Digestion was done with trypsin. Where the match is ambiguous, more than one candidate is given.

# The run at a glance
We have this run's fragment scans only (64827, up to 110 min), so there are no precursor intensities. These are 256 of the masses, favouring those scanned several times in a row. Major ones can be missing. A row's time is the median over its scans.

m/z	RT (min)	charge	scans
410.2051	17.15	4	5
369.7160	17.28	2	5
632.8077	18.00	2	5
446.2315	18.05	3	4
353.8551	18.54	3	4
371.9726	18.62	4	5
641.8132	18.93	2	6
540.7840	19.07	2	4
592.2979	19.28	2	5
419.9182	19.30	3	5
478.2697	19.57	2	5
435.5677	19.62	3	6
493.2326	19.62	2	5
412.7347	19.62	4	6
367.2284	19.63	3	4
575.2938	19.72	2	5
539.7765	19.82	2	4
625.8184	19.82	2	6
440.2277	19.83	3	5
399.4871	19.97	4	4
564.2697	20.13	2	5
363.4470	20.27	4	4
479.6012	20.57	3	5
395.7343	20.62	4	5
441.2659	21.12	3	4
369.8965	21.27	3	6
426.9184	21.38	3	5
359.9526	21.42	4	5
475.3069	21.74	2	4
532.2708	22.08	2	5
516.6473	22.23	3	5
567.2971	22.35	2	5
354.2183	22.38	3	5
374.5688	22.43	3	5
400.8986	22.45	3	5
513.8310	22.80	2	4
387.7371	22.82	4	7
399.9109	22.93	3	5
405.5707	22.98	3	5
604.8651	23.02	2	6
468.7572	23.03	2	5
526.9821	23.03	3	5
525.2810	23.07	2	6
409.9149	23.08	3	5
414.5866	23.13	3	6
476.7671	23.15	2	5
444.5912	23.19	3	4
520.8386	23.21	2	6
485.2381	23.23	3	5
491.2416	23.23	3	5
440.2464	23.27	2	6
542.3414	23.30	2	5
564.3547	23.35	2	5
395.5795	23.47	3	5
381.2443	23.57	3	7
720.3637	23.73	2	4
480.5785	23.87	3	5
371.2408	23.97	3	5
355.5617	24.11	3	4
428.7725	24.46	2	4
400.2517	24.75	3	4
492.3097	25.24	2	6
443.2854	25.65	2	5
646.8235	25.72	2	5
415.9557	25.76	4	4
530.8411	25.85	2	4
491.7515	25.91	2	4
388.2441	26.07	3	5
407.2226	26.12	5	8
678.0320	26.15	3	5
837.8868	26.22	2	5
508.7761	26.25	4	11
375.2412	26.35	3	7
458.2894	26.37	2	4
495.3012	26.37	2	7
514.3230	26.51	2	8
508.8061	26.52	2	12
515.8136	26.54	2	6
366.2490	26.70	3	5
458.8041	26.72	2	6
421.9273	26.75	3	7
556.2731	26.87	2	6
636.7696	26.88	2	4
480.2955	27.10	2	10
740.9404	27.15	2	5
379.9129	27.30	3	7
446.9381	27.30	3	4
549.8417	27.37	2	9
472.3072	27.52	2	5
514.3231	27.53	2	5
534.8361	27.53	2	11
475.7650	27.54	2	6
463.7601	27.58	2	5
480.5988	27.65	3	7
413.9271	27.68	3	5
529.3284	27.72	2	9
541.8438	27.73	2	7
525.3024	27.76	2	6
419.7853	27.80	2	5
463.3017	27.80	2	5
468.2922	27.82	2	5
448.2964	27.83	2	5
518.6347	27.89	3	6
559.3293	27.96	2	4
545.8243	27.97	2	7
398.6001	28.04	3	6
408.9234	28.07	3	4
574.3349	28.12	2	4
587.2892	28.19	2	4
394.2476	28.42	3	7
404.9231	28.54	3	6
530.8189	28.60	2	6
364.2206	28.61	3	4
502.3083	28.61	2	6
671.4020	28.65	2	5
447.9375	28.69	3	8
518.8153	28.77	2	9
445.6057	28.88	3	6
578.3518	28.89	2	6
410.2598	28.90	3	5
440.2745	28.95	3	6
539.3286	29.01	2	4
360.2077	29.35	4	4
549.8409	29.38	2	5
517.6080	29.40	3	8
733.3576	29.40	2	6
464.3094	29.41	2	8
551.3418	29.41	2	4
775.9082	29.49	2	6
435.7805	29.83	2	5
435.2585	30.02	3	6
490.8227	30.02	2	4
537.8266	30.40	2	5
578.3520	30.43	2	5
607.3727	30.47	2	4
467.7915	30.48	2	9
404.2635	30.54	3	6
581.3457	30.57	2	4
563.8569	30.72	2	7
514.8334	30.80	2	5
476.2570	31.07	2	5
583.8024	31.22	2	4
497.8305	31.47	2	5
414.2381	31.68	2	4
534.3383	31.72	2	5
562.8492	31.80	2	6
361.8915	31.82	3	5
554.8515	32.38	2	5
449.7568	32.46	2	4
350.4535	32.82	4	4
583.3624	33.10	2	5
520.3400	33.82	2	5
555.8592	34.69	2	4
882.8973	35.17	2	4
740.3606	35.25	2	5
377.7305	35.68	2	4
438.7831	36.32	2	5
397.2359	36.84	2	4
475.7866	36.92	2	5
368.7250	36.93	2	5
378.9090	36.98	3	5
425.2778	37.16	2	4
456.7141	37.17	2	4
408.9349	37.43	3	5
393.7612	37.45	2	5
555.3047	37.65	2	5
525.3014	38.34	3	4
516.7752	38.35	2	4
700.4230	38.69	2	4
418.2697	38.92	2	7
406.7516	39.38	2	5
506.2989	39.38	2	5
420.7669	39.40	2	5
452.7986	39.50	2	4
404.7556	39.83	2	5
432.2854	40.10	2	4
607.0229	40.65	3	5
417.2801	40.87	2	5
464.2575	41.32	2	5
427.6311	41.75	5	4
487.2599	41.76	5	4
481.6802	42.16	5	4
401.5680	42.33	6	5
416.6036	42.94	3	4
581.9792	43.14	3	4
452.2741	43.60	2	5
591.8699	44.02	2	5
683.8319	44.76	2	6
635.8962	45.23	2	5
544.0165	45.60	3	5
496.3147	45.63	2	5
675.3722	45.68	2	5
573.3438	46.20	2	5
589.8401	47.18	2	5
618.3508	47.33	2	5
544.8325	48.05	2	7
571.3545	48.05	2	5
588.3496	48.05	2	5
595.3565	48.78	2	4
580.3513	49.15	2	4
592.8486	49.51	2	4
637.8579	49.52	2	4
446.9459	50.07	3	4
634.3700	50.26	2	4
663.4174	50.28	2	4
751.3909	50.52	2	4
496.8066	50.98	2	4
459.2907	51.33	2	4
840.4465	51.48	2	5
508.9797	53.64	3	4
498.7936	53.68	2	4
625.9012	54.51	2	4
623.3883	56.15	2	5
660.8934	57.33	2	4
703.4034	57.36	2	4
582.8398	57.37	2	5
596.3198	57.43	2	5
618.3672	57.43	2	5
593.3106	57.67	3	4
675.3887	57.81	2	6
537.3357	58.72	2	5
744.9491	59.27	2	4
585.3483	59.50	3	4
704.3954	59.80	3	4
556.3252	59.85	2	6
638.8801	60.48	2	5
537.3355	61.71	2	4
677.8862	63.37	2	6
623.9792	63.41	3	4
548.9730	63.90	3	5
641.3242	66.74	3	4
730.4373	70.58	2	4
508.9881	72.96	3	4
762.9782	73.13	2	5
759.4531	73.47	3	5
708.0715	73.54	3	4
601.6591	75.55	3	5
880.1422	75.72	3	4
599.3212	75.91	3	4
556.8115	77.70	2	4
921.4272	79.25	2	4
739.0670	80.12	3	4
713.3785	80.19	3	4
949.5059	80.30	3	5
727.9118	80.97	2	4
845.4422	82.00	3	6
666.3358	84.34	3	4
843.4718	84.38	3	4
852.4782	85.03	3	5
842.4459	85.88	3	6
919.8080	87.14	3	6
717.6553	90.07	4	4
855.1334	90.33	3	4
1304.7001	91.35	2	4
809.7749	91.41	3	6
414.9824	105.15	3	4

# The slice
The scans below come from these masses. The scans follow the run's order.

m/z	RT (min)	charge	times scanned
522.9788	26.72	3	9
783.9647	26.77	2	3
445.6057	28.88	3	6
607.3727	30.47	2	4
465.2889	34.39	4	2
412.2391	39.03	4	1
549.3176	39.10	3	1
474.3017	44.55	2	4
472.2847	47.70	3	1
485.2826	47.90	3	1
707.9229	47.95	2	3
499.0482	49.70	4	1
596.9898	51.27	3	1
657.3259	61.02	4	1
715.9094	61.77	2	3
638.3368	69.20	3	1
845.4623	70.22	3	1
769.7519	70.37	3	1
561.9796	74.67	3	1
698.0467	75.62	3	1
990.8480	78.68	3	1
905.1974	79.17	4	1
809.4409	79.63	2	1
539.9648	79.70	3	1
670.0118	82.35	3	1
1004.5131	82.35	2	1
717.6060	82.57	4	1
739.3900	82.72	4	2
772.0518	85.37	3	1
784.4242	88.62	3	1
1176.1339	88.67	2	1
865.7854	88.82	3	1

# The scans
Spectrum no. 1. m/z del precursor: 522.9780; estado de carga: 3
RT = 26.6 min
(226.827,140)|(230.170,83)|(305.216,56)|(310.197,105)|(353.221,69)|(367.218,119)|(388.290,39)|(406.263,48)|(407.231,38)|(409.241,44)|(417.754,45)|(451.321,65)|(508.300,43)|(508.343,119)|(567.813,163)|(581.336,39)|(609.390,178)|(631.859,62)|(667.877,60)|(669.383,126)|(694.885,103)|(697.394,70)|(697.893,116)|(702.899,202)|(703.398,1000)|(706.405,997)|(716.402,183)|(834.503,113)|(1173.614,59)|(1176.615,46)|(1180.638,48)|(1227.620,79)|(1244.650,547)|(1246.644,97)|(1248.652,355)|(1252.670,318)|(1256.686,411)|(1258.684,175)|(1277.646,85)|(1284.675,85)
Annotation: y1 +K(+304.21) (451.32), y2 +G (508.34), y3 +T (609.39), y5 +PQ (834.50), y5^2+ (417.75), y8^2+ +GRN (581.34), b1 +(+304.21)-T (406.26), b3^2+ +GR (310.20), b4^2+ +N (367.22), y5-17^2+ (409.24), b4-17 (716.40), b5-17^2+ (407.23), tag ion (305.22)
Top hit: (+304.21)-TGRNPQTGK(+304.21), probability 0.99

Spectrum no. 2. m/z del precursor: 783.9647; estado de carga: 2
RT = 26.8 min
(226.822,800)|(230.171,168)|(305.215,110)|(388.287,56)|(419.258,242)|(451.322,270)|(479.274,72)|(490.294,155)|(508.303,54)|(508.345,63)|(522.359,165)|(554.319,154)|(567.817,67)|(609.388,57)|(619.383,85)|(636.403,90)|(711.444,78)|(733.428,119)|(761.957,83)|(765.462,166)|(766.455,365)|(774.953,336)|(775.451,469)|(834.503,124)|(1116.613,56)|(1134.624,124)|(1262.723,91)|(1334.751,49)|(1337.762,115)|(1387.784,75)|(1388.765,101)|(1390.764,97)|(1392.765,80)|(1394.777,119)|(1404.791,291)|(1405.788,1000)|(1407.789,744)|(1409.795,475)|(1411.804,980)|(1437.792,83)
Same neutral mass as scan 1, in a different charge state and at about the same time. Shared peaks include that scan's y1, y2, y3 and y5.
Annotation: y1 +K(+304.21) (451.32), y2 +G (508.35), y3 +T (609.39), y5 +PQ (834.50), b3 +(+304.21)-TGR (619.38), b4 +N (733.43), b8 (1116.61), p-18^2+ (774.95), p-17^2+ (775.45), tag ion (305.22)
Top hit: (+304.21)-TGRNPQTGK(+304.21), probability 0.99

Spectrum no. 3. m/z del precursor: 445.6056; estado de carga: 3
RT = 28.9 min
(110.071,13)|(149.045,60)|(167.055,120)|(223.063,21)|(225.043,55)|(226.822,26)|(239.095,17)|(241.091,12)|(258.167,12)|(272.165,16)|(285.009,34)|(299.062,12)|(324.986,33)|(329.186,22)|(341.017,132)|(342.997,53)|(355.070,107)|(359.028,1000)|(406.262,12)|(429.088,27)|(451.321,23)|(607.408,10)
Annotation: y1 +K(+304.21) (451.32), y3 +GV (607.41), y4^3+ +A (226.82), b1 +(+304.21)-T (406.26), b2^2+ +H (272.17), b3^2+ +N (329.19), imm H (110.07)
Top hit: (+304.21)-THNAGVK(+304.21), probability 0.90

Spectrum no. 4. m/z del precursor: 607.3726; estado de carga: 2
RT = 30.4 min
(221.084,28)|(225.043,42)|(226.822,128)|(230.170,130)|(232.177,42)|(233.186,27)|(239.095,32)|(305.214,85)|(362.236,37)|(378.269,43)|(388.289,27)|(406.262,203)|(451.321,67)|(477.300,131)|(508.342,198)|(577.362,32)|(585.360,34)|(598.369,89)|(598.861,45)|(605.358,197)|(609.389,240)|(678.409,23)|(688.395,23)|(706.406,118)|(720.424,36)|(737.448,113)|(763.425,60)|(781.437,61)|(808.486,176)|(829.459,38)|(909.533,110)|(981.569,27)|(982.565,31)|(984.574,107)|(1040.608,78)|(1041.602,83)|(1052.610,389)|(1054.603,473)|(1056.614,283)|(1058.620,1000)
Annotation: y1 +K(+304.21) (451.32), y3 +AS (609.39), y5 +GA (737.45), y6 +A (808.49), b1 +(+304.21)-T (406.26), b2 +A (477.30), b4 +GA (605.36), b6 +AS (763.43), y5-17 (720.42), a1 (378.27), a4 (577.36), p-18^2+ (598.37), p-17^2+ (598.86), tag ion (305.21)
Top hit: (+304.21)-TAGAASK(+304.21), probability 0.90

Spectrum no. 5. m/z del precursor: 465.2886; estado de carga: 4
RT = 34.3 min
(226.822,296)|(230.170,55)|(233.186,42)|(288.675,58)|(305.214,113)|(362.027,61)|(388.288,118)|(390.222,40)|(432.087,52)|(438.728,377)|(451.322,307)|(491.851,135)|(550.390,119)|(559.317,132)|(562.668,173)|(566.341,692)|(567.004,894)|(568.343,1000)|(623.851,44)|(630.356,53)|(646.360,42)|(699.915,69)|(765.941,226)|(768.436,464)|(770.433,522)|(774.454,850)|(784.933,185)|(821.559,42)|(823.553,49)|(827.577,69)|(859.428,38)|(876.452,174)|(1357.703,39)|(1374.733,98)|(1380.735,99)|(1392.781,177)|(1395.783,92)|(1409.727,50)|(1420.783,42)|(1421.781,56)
Annotation: y1 +K(+304.21) (451.32), y2 +V (550.39), y3^2+ +K(+304.21) (491.85), b2^2+ +(+304.21)-RD (288.68), b5 +AND (876.45), b5^2+ (438.73), b2-17 (559.32), b3-17 (630.36), b5-17 (859.43), tag ion (305.21)
Top hit: (+304.21)-RDANDK(+304.21)VK(+304.21), probability 0.99

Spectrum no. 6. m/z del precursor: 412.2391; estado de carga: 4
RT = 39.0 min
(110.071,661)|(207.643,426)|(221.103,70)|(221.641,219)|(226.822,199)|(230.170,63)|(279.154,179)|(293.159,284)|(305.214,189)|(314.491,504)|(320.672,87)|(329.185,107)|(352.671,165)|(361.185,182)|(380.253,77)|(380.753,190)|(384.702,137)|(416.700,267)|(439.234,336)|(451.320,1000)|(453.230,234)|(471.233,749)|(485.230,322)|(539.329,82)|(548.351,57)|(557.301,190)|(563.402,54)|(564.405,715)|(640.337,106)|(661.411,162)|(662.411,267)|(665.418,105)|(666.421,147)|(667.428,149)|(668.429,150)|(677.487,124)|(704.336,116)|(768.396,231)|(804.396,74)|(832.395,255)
Annotation: y1 +K(+304.21) (451.32), y2 +L (564.41), y3 +L (677.49), b1^2+ +(+304.21)-H (221.64), b2 +D (557.30), b2^2+ (279.15), b3 +M(+15.99) (704.34), b3^2+ (352.67), b4 +Q (832.40), b4^2+ (416.70), b5^2+ +H (485.23), b3-64 (640.34), b4-64 (768.40), a4 (804.40), imm H (110.07), tag ion (305.21)
Top hit: (+304.21)-HDM(+15.99)QHLLK(+304.21), probability 0.99

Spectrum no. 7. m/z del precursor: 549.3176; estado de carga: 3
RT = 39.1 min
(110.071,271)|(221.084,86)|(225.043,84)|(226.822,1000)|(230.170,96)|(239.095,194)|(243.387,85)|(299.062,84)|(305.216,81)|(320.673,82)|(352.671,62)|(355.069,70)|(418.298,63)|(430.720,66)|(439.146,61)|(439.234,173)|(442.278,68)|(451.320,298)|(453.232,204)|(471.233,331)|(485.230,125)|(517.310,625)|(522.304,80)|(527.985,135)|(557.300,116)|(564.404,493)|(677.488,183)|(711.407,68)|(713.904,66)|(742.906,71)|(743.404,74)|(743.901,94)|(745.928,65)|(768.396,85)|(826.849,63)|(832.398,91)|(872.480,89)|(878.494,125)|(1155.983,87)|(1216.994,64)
The same neutral mass as scan 6, at another charge and at about the same time. Shared peaks include scan 6's b2, b3^2+, b4, b5^2+, y1, y2 and y3.
Annotation: y1 +K(+304.21) (451.32), y2 +L (564.40), y3 +L (677.49), b1 +(+304.21)-H (442.28), b2 +D (557.30), b3^2+ +M(+15.99) (352.67), b4 +Q (832.40), b5^2+ +H (485.23), b4-64 (768.40), p-64^3+ (527.99), imm H (110.07), tag ion (305.22)
Top hit: (+304.21)-HDM(+15.99)QHLLK(+304.21), probability 0.99

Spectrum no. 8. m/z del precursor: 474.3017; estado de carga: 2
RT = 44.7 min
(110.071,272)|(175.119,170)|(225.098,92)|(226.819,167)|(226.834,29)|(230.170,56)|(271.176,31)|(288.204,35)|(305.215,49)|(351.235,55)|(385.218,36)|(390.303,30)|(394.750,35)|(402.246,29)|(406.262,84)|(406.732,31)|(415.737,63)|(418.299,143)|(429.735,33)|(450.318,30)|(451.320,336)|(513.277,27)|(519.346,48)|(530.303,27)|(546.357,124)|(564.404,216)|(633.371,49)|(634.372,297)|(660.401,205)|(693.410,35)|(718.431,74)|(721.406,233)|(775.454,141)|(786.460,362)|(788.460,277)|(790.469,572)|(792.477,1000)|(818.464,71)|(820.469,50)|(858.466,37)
Annotation: y1 +R (175.12), y2 +I (288.20), y4 +GG (402.25), y6 +GA (530.30), b1 +(+304.21)-L (418.30), b3 +GA (546.36), b5 +GG (660.40), y2-17 (271.18), y4-17 (385.22), y6-17 (513.28), a1 (390.30), tag ion (305.22)
Top hit: (+304.21)-LGAGGIR, probability 0.50 / another sequence or form, probability 0.50

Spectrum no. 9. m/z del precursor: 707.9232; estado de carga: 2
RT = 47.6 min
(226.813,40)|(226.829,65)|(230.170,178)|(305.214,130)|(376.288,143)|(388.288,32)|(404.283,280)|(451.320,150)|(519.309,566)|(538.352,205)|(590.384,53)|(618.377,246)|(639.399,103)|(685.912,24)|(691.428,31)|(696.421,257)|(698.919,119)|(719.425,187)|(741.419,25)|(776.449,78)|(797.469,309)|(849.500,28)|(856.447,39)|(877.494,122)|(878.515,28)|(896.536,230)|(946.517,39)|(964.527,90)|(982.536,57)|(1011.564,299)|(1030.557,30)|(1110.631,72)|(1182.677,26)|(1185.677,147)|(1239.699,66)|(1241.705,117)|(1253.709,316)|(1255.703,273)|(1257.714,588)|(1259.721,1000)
Annotation: y1 +K(+304.21) (451.32), y2 +S (538.35), y3 +T (639.40), y4 +G (696.42), y5 +T (797.47), y6 +V (896.54), y7 +D (1011.56), b1 +(+304.21)-V (404.28), b2 +D (519.31), b3 +V (618.38), b4 +T (719.43), b5 +G (776.45), b6 +T (877.49), b7 +S (964.53), b7-18 (946.52), a1 (376.29), a3 (590.38), a4 (691.43), a6 (849.50), p-18^2+ (698.92), tag ion (305.21)
Top hit: (+304.21)-VDVTGTSK(+304.21), probability 0.99

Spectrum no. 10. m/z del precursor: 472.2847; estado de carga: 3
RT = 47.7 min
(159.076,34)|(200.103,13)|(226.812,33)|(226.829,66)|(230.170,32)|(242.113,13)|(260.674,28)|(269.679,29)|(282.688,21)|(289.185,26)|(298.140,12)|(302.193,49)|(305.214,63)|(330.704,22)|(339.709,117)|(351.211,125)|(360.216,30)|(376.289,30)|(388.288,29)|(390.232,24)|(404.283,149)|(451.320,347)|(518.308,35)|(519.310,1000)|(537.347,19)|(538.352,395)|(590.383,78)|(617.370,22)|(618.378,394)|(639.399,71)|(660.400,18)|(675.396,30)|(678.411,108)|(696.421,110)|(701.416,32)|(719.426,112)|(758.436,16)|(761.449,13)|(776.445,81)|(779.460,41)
The same neutral mass as scan 9, at another charge and at about the same time. Shared peaks include that scan's b2, b3, b4, b5, y1, y2, y3 and y4.
Annotation: y1 +K(+304.21) (451.32), y2 +S (538.35), y2^2+ (269.68), y3 +T (639.40), y4 +G (696.42), b1 +(+304.21)-V (404.28), b2 +D (519.31), b3 +V (618.38), b4 +T (719.43), b5 +G (776.45), y2-18^2+ (260.67), y4-18 (678.41), y4-18^2+ (339.71), y5-18 (779.46), y5-18^2+ (390.23), b4-18 (701.42), b5-18 (758.44), a1 (376.29), a3 (590.38), TG internal (159.08), tag ion (305.21)
Top hit: (+304.21)-VDVTGTSK(+304.21), probability 0.99

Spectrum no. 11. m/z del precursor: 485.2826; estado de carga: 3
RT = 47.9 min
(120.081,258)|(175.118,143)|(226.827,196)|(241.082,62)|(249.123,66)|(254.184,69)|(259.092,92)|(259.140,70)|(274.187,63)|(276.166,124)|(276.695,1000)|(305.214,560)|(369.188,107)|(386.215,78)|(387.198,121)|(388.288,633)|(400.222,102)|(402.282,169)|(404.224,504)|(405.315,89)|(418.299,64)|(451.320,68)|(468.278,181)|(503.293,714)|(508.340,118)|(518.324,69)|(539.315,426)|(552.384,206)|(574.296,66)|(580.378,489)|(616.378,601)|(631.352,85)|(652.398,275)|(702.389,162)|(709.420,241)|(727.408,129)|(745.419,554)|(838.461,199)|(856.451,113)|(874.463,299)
Annotation: y1 +R (175.12), y2 +T (276.17), y3 +Q (404.22), y4 +V (503.29), y5 +L (616.38), y6 +E (745.42), y7 +E (874.46), b2 +K(+304.21)F (580.38), b3 +E (709.42), b4 +E (838.46), y2-17 (259.14), y3-18 (386.22), y3-17 (387.20), y6-18 (727.41), y7-18 (856.45), b8-18^2+ (631.35), a1 (405.32), a2 (552.38), EE-18 internal (241.08), EE internal (259.09), imm F (120.08), tag ion (305.21)
Top hit: K(+304.21)FEELVQTR, probability 0.99

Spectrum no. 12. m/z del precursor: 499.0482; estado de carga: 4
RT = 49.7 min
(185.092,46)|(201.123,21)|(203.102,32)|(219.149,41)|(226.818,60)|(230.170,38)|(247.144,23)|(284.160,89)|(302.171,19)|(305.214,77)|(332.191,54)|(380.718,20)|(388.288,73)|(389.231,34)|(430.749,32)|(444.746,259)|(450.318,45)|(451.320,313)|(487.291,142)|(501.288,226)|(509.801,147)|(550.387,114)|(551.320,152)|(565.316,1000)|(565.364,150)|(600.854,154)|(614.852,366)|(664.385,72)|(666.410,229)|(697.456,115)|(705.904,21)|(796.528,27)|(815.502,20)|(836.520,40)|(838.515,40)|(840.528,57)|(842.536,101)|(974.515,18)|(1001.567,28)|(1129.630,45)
Annotation: y1 +K(+304.21) (451.32), y2 +N (565.36), y3 +T (666.41), b3^2+ +(+304.21)-SRD (332.19), b4^2+ +P (380.72), b5^2+ +Q (444.75), b6 +L (1001.57), b6^2+ (501.29), b7 +Q (1129.63), b7^2+ (565.32), b8^2+ +V (614.85), b9^2+ +V (664.39), b10-18^2+ (705.90), VT internal (201.12), tag ion (305.21)
Top hit: (+304.21)-SRDPQLQVVTNK(+304.21), probability 0.99

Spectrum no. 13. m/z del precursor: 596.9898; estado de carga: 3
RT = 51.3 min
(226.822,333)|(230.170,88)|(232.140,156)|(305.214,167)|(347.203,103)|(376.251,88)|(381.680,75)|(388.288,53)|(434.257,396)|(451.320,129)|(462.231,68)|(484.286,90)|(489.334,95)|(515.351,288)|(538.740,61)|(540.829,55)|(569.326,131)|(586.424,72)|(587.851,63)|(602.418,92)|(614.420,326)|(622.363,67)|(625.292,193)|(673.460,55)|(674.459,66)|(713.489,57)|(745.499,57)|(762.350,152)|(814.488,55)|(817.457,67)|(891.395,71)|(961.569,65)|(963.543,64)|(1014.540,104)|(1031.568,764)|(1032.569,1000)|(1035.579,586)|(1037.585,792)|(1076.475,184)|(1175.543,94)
Annotation: y3 +TAR (347.20), y4 +D (462.23), y5 +Y (625.29), y6 +H (762.35), y6^2+ (381.68), y7 +E (891.40), y9 +GQ (1076.48), y9^2+ (538.74), y10 +V (1175.54), b2 +(+304.21)-PL (515.35), b3 +V (614.42), b4 +V (713.49), a3 (586.42), tag ion (305.21)
Top hit: (+304.21)-PLVVGQEHYDTAR, probability 0.99

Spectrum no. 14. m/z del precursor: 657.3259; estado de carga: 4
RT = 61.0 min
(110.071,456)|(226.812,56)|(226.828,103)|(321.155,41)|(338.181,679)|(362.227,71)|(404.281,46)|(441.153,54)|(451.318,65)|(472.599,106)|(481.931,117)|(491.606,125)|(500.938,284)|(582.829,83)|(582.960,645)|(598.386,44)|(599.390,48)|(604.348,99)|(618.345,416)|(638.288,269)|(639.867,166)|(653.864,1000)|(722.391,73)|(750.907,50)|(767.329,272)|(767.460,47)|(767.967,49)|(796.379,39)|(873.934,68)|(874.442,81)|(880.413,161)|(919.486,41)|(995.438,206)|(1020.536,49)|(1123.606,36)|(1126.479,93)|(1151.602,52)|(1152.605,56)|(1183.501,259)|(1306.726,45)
Annotation: y2 +YR (338.18), y5 +GQD (638.29), y6 +E (767.33), y7 +I (880.41), y8 +D (995.44), y9 +M (1126.48), y10 +G (1183.50), b1 +(+304.21)-V (404.28), b3^2+ +YR (362.23), b7^2+ (582.83), b8^2+ +A (618.35), b9 +A (1306.73), b9^2+ (653.86), b10^2+ +H (722.39), b10^3+ (481.93), b11^2+ +G (750.91), b11^3+ (500.94), b13^2+ +MD (873.93), b13^3+ (582.96), y2-17 (321.16), HGMD internal (441.15), imm H (110.07), b13^2+ M+1 (874.44)
Top hit: (+304.21)-VYRPSAWAAHGMDIEGQDYR, probability 0.99

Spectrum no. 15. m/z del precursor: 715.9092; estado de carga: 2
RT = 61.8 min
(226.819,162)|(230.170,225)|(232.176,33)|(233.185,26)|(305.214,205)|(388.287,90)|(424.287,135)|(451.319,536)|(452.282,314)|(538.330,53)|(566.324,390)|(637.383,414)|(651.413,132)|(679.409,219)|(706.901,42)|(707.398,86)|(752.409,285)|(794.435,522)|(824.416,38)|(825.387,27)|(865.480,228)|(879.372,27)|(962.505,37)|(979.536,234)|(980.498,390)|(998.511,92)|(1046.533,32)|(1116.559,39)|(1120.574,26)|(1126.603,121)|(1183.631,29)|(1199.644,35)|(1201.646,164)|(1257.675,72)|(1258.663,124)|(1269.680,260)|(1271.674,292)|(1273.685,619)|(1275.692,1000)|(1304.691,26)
Annotation: y1 +K(+304.21) (451.32), y3 +AD (637.38), y4 +D (752.41), y6 +NI (979.54), b1 +(+304.21)-F (452.28), b2 +N (566.32), b3 +I (679.41), b4 +D (794.44), b5 +A (865.48), b6 +D (980.50), a1 (424.29), a2 (538.33), a3 (651.41), p-18^2+ (706.90), p-17^2+ (707.40), tag ion (305.21)
Top hit: (+304.21)-FNIDADK(+304.21), probability 0.99

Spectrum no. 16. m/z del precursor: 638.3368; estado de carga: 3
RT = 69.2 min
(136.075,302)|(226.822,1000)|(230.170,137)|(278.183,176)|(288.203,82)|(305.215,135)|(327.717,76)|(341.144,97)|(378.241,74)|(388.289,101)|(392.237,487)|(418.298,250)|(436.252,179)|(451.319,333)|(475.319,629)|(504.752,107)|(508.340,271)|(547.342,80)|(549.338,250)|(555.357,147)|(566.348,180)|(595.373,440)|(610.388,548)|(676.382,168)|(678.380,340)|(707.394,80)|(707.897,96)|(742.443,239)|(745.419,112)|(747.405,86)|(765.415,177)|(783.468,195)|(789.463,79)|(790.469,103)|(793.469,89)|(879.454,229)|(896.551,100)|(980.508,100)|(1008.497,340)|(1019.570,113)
Annotation: y1 +K(+304.21) (451.32), y2 +G (508.34), y3 +S (595.37), y4 +F (742.44), b1 +(+304.21)-M (436.25), b2 +L (549.34), b3 +Q(+0.98) (678.38), b4 +S (765.42), b5 +N (879.45), b6 +E (1008.50), b4-18 (747.41), a6 (980.51), imm Y (136.08), tag ion (305.22)
Top hit: (+304.21)-MLQ(+0.98)SNEYFSGK(+304.21), probability 0.99

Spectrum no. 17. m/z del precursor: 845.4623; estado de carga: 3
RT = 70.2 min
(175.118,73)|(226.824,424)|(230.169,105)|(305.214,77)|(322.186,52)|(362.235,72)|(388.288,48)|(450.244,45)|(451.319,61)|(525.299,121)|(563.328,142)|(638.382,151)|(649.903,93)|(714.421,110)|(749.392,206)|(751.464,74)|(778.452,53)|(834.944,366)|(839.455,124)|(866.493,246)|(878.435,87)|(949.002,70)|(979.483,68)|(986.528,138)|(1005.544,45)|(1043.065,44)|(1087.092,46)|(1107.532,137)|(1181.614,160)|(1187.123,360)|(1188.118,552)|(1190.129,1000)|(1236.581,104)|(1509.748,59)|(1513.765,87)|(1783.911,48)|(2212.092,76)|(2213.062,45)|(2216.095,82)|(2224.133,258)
Annotation: y1 +R (175.12), y2 +F (322.19), y3 +Q (450.24), y4 +L (563.33), y6 +GE (749.39), y7 +E (878.44), y8 +T (979.48), y9 +Q (1107.53), y10 +E (1236.58), y11^2+ +K(+304.21) (834.94), y12 +D (1783.91), y13^2+ +L (949.00), y14^2+ +I (1005.54), b1 +(+304.21)-G (362.24), b2 +Y (525.30), b3 +I (638.38), b4 +L (751.46), b5 +D (866.49), b6^2+ +K(+304.21) (649.90), b7^2+ +E (714.42), b8^2+ +Q (778.45), b12^2+ (986.53), b13^2+ +L (1043.07), p-18^3+ (839.46), tag ion (305.21)
Top hit: (+304.21)-GYILDK(+304.21)EQTEGELQFR, probability 0.99

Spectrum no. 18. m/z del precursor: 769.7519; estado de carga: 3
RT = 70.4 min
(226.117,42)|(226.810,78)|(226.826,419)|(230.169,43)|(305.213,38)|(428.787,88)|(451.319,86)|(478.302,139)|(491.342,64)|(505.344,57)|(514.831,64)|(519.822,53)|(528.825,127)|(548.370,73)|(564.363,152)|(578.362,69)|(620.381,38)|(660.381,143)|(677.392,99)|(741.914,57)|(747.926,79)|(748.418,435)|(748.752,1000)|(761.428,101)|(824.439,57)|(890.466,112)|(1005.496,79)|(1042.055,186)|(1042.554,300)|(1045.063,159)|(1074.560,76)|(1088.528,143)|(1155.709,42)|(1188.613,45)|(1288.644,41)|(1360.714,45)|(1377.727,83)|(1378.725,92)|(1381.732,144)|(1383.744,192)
Annotation: y5 (660.38), y6 +T (761.43), y7 +E (890.47), y8 +D (1005.50), b6^2+ (478.30), b7^2+ +T (528.83), b8 +V (1155.71), b8^2+ (578.36), b12^2+ (824.44), y9-64 (1088.53), y11-64 (1288.64), b7-18^2+ (519.82), p-64^3+ (748.42), tag ion (305.21), p-64^3+ M+1 (748.75)
Top hit: (+304.21)-RPVNIATVM(+15.99)DETPQLFR, probability 0.90

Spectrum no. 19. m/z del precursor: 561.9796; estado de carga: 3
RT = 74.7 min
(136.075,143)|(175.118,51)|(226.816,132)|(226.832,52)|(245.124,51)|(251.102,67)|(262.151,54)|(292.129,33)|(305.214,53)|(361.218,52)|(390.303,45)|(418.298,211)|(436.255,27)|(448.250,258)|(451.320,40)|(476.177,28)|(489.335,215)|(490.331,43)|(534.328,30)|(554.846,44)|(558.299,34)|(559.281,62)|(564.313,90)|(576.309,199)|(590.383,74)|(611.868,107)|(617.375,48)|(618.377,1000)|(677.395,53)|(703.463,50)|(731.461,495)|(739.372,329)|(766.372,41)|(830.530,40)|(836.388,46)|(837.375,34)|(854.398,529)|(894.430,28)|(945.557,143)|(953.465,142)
Annotation: y1 +R (175.12), y2 +S (262.15), y3 +V (361.22), y4 +S (448.25), y5 +Q (576.31), y6 +Y (739.37), y7 +D (854.40), y8 +V (953.47), b1 +(+304.21)-L (418.30), b2 +A (489.34), b3 +E (618.38), b4 +L (731.46), b5 +V (830.53), b6 +D (945.56), y2-17 (245.12), y5-18 (558.30), y5-17 (559.28), y7-18 (836.39), y7-17 (837.38), a1 (390.30), a3 (590.38), a4 (703.46), YQ internal (292.13), imm Y (136.08), tag ion (305.21)
Top hit: (+304.21)-LAELVDYQSVSR, probability 0.99

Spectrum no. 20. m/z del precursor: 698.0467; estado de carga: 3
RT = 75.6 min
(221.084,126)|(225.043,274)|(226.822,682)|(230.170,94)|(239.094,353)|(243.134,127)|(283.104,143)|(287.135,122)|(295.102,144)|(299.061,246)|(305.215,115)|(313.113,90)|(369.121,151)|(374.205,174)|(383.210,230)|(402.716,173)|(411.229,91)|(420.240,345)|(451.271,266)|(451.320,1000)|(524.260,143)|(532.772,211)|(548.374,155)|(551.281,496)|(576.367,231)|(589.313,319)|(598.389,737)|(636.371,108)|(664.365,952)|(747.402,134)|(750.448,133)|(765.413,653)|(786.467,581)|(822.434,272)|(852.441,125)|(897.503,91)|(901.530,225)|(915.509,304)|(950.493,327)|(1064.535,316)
Annotation: y1 +K(+304.21) (451.32), y2 +F (598.39), y4 +ST (786.47), y5 +E (915.51), b1 +(+304.21)-N(+0.98) (420.24), b2 +M (551.28), b3 +L (664.37), b4 +T (765.41), b5 +G (822.43), b6 +Q (950.49), b7 +N (1064.54), y5-18 (897.50), b4-18 (747.40), a3 (636.37), LE internal (243.13), TGQ internal (287.14), tag ion (305.22)
Top hit: (+304.21)-N(+0.98)MLTGQNLESTFK(+304.21), probability 0.99

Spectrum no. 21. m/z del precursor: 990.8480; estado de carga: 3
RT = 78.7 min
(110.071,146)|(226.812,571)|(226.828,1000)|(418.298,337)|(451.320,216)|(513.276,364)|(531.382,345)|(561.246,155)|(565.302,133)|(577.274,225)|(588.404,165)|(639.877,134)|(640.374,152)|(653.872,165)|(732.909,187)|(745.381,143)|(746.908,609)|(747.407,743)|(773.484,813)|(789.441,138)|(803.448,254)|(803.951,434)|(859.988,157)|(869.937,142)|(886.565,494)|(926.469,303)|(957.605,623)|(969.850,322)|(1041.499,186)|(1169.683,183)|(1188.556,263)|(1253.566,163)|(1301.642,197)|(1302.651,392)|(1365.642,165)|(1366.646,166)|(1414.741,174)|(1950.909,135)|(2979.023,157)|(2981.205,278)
Annotation: y5 (577.27), y12 (1365.64), b1 +(+304.21)-L (418.30), b2 +I (531.38), b3 +G (588.40), b5 +GQ (773.48), b6 +I (886.57), b7 +A (957.61), b9 +PD (1169.68), b10^2+ +H (653.87), b12^2+ +GE (746.91), b13^2+ +I (803.45), b14^2+ +L (859.99), y5-64 (513.28), y9-64 (926.47), y10-64 (1041.50), y11-64 (1188.56), y12-64 (1301.64), imm H (110.07), b12^2+ M+1 (747.41), b13^2+ M+1 (803.95), y12 M+1 (1366.65)
Top hit: (+304.21)-LIGGQIAPDHGEILFDGENIPAM(+15.99)SR, probability 0.99

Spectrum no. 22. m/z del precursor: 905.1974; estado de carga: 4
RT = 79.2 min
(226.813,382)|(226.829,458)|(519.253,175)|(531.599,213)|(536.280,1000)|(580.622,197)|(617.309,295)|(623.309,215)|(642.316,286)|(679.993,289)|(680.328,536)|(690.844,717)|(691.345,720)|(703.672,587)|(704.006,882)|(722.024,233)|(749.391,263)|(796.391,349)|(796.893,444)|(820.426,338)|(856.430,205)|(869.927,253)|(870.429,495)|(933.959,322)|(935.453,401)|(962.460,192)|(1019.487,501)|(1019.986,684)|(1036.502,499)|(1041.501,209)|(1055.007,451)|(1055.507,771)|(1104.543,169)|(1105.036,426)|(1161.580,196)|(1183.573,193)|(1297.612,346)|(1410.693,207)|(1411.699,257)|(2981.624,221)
Annotation: y4 (536.28), y6 +NV (749.39), y7 +A (820.43), y8 +D (935.45), y9 +T (1036.50), y10 +F (1183.57), y11 +N (1297.61), y12 +I (1410.69), b7^2+ (617.31), b8^2+ +F (690.84), b10^2+ +PN (796.39), b11^2+ +F (869.93), b12^2+ +Q (933.96), b13^2+ +G (962.46), b14^2+ +N (1019.49), b14^3+ (679.99), b15^2+ +A (1055.01), b15^3+ (703.67), b16^2+ +V (1104.54), y4-17 (519.25), b14^3+ M+1 (680.33), b8^2+ M+1 (691.35), b15^3+ M+1 (704.01), b10^2+ M+1 (796.89), b11^2+ M+1 (870.43), b14^2+ M+1 (1019.99), b15^2+ M+1 (1055.51), b16^2+ M+1 (1105.04), y12 M+1 (1411.70)
Top hit: (+304.21)-FETERHEFPNFQGNAVINFTDANVPYTR, probability 0.99

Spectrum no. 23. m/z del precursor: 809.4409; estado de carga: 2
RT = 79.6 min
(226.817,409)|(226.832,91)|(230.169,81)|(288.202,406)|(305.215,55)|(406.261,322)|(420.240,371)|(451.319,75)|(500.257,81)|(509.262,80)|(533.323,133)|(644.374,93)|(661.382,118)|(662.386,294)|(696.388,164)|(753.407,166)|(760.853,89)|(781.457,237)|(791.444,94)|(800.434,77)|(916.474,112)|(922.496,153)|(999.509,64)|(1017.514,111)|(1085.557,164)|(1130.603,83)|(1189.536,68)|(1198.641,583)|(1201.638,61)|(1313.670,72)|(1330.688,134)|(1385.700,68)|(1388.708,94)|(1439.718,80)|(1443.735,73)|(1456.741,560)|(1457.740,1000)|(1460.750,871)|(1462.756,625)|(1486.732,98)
Annotation: y2 +LR (288.20), y8 (922.50), y9 +Y (1085.56), y10 +L (1198.64), b1 +(+304.21)-D (420.24), b2 +L (533.32), b3 +Y (696.39), b4 +G (753.41), b5 +Y (916.47), b6 +T (1017.51), b7 +L (1130.60), b8 +A (1201.64), b9 +E (1330.69), b6-18 (999.51), p-18^2+ (800.43), tag ion (305.22)
Top hit: (+304.21)-DLYGYTLAELR, probability 0.99

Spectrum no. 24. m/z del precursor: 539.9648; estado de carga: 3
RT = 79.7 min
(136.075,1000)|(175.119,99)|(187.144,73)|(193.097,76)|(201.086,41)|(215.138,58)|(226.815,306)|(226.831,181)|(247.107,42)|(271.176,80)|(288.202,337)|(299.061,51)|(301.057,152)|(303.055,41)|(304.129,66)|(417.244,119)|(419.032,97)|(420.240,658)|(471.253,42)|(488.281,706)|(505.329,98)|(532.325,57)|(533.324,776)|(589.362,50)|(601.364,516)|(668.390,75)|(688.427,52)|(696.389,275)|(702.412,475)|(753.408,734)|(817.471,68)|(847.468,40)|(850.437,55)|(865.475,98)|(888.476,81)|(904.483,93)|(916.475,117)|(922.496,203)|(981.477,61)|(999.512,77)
The same neutral mass as scan 23, at another charge and at about the same time. Shared peaks include that scan's b1, b2, b3, b4, b5, y2 and y8.
Annotation: y1 +R (175.12), y2 +L (288.20), y3 +E (417.24), y4 +A (488.28), y5 +L (601.36), y6 +T (702.41), y7 +Y (865.48), y8 +G (922.50), b1 +(+304.21)-D (420.24), b2 +L (533.32), b3 +Y (696.39), b4 +G (753.41), b5 +Y (916.48), y2-17 (271.18), y4-17 (471.25), y7-18 (847.47), y8-18 (904.48), b6-18 (999.51), a2 (505.33), a3 (668.39), a5 (888.48), TL-28 internal (187.14), AE internal (201.09), TL internal (215.14), imm Y (136.08)
Top hit: (+304.21)-DLYGYTLAELR, probability 0.99

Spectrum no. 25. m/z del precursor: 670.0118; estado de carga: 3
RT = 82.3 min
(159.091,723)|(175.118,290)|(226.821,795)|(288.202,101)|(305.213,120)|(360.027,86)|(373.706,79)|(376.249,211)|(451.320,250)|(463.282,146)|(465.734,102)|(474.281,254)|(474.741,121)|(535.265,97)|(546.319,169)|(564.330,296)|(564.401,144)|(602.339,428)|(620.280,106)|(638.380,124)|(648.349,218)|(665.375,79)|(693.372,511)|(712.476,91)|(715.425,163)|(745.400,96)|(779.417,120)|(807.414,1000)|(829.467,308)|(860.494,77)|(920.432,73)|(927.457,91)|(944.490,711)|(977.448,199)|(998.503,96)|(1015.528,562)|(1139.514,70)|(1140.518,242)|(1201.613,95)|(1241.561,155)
Annotation: y1 +R (175.12), y2 +L (288.20), y3 +W (474.28), y4 +Q (602.34), y5 +I (715.43), y6 +N (829.47), y7 +D (944.49), y8 +A (1015.53), y9 +W (1201.61), b1 +(+304.21)-A (376.25), b2 +S (463.28), b3 +T (564.33), b4 +E (693.37), b5 +N (807.41), y7-17 (927.46), y8-17 (998.50), b3-18 (546.32), a4 (665.38), a5 (779.42), imm W (159.09), tag ion (305.21)
Top hit: (+304.21)-ASTENWADNIQWLR, probability 0.99

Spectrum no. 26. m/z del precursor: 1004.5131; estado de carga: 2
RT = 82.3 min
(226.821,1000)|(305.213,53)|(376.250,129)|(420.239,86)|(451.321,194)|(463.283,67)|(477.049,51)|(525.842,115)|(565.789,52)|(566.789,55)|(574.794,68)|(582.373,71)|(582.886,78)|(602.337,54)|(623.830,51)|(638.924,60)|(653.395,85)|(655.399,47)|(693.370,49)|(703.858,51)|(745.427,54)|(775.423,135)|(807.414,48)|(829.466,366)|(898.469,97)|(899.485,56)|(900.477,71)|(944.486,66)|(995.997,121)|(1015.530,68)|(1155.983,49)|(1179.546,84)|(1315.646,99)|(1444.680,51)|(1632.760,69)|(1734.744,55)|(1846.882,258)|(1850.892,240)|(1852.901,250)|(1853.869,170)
The same neutral mass as scan 25, in a different charge state and at about the same time. Shared peaks include scan 25's b1, b2, b4, b5, y4, y6, y7 and y8.
Annotation: y4 (602.34), y6 +NI (829.47), y7 +D (944.49), y8 +A (1015.53), y10 +NW (1315.65), y11 +E (1444.68), y13 +ST (1632.76), b1 +(+304.21)-A (376.25), b2 +S (463.28), b4 +TE (693.37), b5 +N (807.41), b8 +WAD (1179.55), p-17^2+ (996.00), tag ion (305.21)
Top hit: (+304.21)-ASTENWADNIQWLR, probability 0.99

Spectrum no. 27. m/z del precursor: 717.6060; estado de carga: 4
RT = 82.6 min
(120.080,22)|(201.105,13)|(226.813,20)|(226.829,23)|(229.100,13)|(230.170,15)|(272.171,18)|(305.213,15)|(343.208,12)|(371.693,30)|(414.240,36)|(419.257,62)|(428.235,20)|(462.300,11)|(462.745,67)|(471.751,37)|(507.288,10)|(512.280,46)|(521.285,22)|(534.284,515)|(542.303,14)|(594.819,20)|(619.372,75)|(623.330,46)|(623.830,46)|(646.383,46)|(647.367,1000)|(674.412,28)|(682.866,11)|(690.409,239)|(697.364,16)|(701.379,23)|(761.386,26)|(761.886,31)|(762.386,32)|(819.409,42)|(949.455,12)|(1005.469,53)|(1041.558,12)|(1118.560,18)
Annotation: y2 +PR (272.17), y3 +A (343.21), y5 +QA (542.30), y7 +GY (762.39), y8 +G (819.41), y10 +GE (1005.47), y11 +L (1118.56), b4^2+ (371.69), b5^2+ +I (428.24), b6^2+ +S (471.75), b7 +V (1041.56), b7^2+ (521.29), b8^2+ +F (594.82), b9^2+ +G (623.33), b11^2+ +FE (761.39), b6-18^2+ (462.75), b7-18^2+ (512.28), imm F (120.08), tag ion (305.21), b9^2+ M+1 (623.83), b11^2+ M+1 (761.89)
Top hit: (+304.21)-HEGNISVFGFEPMLGEGGYQAAPR, probability 0.99

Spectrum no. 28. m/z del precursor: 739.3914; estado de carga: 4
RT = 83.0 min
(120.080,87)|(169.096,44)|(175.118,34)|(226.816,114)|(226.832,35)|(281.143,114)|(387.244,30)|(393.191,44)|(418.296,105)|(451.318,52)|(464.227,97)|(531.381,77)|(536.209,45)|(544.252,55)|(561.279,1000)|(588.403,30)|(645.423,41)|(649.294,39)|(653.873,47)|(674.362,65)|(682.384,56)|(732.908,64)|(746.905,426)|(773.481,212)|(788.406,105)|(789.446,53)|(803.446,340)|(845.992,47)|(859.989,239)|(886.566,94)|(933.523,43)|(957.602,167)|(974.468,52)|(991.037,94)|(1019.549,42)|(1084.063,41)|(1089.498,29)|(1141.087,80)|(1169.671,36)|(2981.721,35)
Against scan 21, this peptide measures about 15.99 Da lighter. Recurring here: that scan's b5, b6, b7, b9, b10^2+, b12^2+, b13^2+ and b14^2+. Moved by the same mass: that scan's y5 to 561.28.
Annotation: y1 +R (175.12), y3 +MS (393.19), y4 +A (464.23), y5 +P (561.28), y5^2+ (281.14), y6 +I (674.36), y7 +N (788.41), y9 +GE (974.47), y10 +D (1089.50), b1 +(+304.21)-L (418.30), b2 +I (531.38), b3 +G (588.40), b4 +G (645.42), b5 +Q (773.48), b6 +I (886.57), b7 +A (957.60), b9 +PD (1169.67), b10^2+ +H (653.87), b11^2+ +G (682.38), b12^2+ +E (746.91), b13^2+ +I (803.45), b14^2+ +L (859.99), b15^2+ +F (933.52), b16^2+ +D (991.04), b17^2+ +G (1019.55), b18^2+ +E (1084.06), b19^2+ +N (1141.09), y5-17 (544.25), AP internal (169.10), PDHGE internal (536.21), PDHGEI internal (649.29), imm F (120.08)
Top hit: (+304.21)-LIGGQIAPDHGEILFDGENIPAMSR, probability 0.99

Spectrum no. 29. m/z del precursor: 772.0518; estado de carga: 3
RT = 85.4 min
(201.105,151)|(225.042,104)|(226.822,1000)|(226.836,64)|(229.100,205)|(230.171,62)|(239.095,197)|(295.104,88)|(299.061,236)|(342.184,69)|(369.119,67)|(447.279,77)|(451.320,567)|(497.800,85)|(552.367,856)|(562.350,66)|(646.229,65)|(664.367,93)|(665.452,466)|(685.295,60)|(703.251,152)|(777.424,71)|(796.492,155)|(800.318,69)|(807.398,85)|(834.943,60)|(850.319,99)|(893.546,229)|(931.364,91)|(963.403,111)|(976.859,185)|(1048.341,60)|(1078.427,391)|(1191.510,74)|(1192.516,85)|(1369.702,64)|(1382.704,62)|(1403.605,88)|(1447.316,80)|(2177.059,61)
Annotation: y1 +K(+304.21) (451.32), y2 +T (552.37), y3 +L (665.45), y4 +M (796.49), y5 +P (893.55), y5^2+ (447.28), y6^2+ +T (497.80), b5 (646.23), b6 +G (703.25), b7 +F (850.32), b8 +L (963.40), b9 +D (1078.43), b10 +I (1191.51), b12-18 (1403.61), PM-28 internal (201.11), PM internal (229.10), PML internal (342.18), b10 M+1 (1192.52)
Top hit: FMDDHGFLDIETPMLTK(+304.21), probability 0.99

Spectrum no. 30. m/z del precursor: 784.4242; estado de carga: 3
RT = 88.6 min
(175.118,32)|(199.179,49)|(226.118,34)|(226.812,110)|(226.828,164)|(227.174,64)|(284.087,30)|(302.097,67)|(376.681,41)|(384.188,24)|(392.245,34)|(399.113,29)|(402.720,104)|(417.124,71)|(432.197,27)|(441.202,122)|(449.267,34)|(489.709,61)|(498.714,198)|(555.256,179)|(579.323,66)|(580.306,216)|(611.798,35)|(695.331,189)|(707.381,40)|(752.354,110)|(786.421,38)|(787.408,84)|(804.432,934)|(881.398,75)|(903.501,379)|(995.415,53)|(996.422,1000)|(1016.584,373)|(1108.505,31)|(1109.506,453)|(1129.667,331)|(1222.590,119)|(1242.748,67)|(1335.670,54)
Annotation: y1 +R (175.12), y5 (579.32), y6 +Q (707.38), y7 +P (804.43), y7^2+ (402.72), y8 +V (903.50), y9 +I (1016.58), y10 +L (1129.67), y11 +I (1242.75), b1 +(+304.21)-S (392.25), b2 +G (449.27), b3 +M (580.31), b4 +D (695.33), b5 +G (752.35), b6 +E (881.40), b7 +D (996.42), b8 +L (1109.51), b9 +I (1222.59), b10 +L (1335.67), y7-18 (786.42), y7-17 (787.41), LI-28 internal (199.18), PQ internal (226.12), LI internal (227.17), DGE-18 internal (284.09), DGE internal (302.10), PQGT internal (384.19), DGED internal (417.12)
Top hit: (+304.21)-SGMDGEDLILIVPQGTVFR, probability 0.99

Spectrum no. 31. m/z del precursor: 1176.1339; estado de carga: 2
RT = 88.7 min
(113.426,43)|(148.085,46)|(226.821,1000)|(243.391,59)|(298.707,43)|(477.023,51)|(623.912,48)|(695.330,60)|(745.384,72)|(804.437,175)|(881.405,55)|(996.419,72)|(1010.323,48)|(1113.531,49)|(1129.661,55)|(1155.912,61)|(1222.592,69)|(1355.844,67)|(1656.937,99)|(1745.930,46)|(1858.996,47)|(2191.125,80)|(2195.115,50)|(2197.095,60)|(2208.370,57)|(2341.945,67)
The same neutral mass as scan 30, in a different charge state and at about the same time. Shared peaks include that scan's b4, b6, b7, b9, y7 and y10.
Annotation: y7 (804.44), y10 +LIV (1129.66), y12 +LI (1355.84), y15 +GED (1656.94), b4 (695.33), b6 +GE (881.41), b7 +D (996.42), b9 +LI (1222.59)
Top hit: (+304.21)-SGMDGEDLILIVPQGTVFR, probability 0.90

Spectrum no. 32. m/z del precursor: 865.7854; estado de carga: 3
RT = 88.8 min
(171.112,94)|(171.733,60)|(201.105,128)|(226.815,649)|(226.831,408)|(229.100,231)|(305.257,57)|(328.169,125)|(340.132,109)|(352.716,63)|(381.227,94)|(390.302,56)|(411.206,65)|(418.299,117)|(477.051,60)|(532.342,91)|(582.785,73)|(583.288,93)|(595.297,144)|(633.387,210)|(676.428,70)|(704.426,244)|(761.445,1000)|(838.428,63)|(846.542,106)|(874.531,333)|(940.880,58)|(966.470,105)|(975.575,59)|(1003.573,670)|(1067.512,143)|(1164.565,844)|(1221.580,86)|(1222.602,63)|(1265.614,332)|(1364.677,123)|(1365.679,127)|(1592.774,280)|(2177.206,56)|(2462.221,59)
Annotation: y4 (595.30), y7 +EIE (966.47), y8 +T (1067.51), y9 +P (1164.57), y9^2+ (582.79), y10 +T (1265.61), y11 +V (1364.68), y13 +PM (1592.77), b1 +(+304.21)-I (418.30), b2 +N (532.34), b3 +T (633.39), b4 +A (704.43), b5 +G (761.45), b6 +I (874.53), b7 +E (1003.57), a1 (390.30), a4 (676.43), a7 (975.58), GI internal (171.11), PM-28 internal (201.11), PM internal (229.10), PMV internal (328.17), y9^2+ M+1 (583.29), y11 M+1 (1365.68)
Top hit: (+304.21)-INTAGIEPMVTPTEIEAYWR, probability 0.99

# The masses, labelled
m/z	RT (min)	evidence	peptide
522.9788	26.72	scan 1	(+304.21)-TGRNPQTGK(+304.21)
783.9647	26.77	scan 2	(+304.21)-TGRNPQTGK(+304.21)
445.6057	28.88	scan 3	(+304.21)-THNAGVK(+304.21)
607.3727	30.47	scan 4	(+304.21)-TAGAASK(+304.21)
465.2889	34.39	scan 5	(+304.21)-RDANDK(+304.21)VK(+304.21)
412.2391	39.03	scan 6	(+304.21)-HDM(+15.99)QHLLK(+304.21)
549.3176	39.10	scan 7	(+304.21)-HDM(+15.99)QHLLK(+304.21)
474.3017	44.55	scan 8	(+304.21)-LGAGGIR (only a guess)
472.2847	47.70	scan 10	(+304.21)-VDVTGTSK(+304.21)
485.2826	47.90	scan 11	K(+304.21)FEELVQTR
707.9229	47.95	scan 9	(+304.21)-VDVTGTSK(+304.21)
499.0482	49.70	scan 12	(+304.21)-SRDPQLQVVTNK(+304.21)
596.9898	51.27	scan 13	(+304.21)-PLVVGQEHYDTAR
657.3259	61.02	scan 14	(+304.21)-VYRPSAWAAHGMDIEGQDYR
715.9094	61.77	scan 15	(+304.21)-FNIDADK(+304.21)
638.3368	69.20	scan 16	(+304.21)-MLQ(+0.98)SNEYFSGK(+304.21)
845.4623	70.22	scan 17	(+304.21)-GYILDK(+304.21)EQTEGELQFR
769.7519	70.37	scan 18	(+304.21)-RPVNIATVM(+15.99)DETPQLFR
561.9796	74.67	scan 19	(+304.21)-LAELVDYQSVSR
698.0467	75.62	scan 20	(+304.21)-N(+0.98)MLTGQNLESTFK(+304.21)
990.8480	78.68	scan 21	(+304.21)-LIGGQIAPDHGEILFDGENIPAM(+15.99)SR
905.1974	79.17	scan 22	(+304.21)-FETERHEFPNFQGNAVINFTDANVPYTR
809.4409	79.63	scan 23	(+304.21)-DLYGYTLAELR
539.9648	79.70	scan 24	(+304.21)-DLYGYTLAELR
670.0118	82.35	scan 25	(+304.21)-ASTENWADNIQWLR
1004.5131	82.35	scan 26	(+304.21)-ASTENWADNIQWLR
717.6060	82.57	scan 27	(+304.21)-HEGNISVFGFEPMLGEGGYQAAPR
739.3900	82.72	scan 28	(+304.21)-LIGGQIAPDHGEILFDGENIPAMSR
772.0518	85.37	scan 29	FMDDHGFLDIETPMLTK(+304.21)
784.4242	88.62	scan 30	(+304.21)-SGMDGEDLILIVPQGTVFR
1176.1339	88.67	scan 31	(+304.21)-SGMDGEDLILIVPQGTVFR
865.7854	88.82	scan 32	(+304.21)-INTAGIEPMVTPTEIEAYWR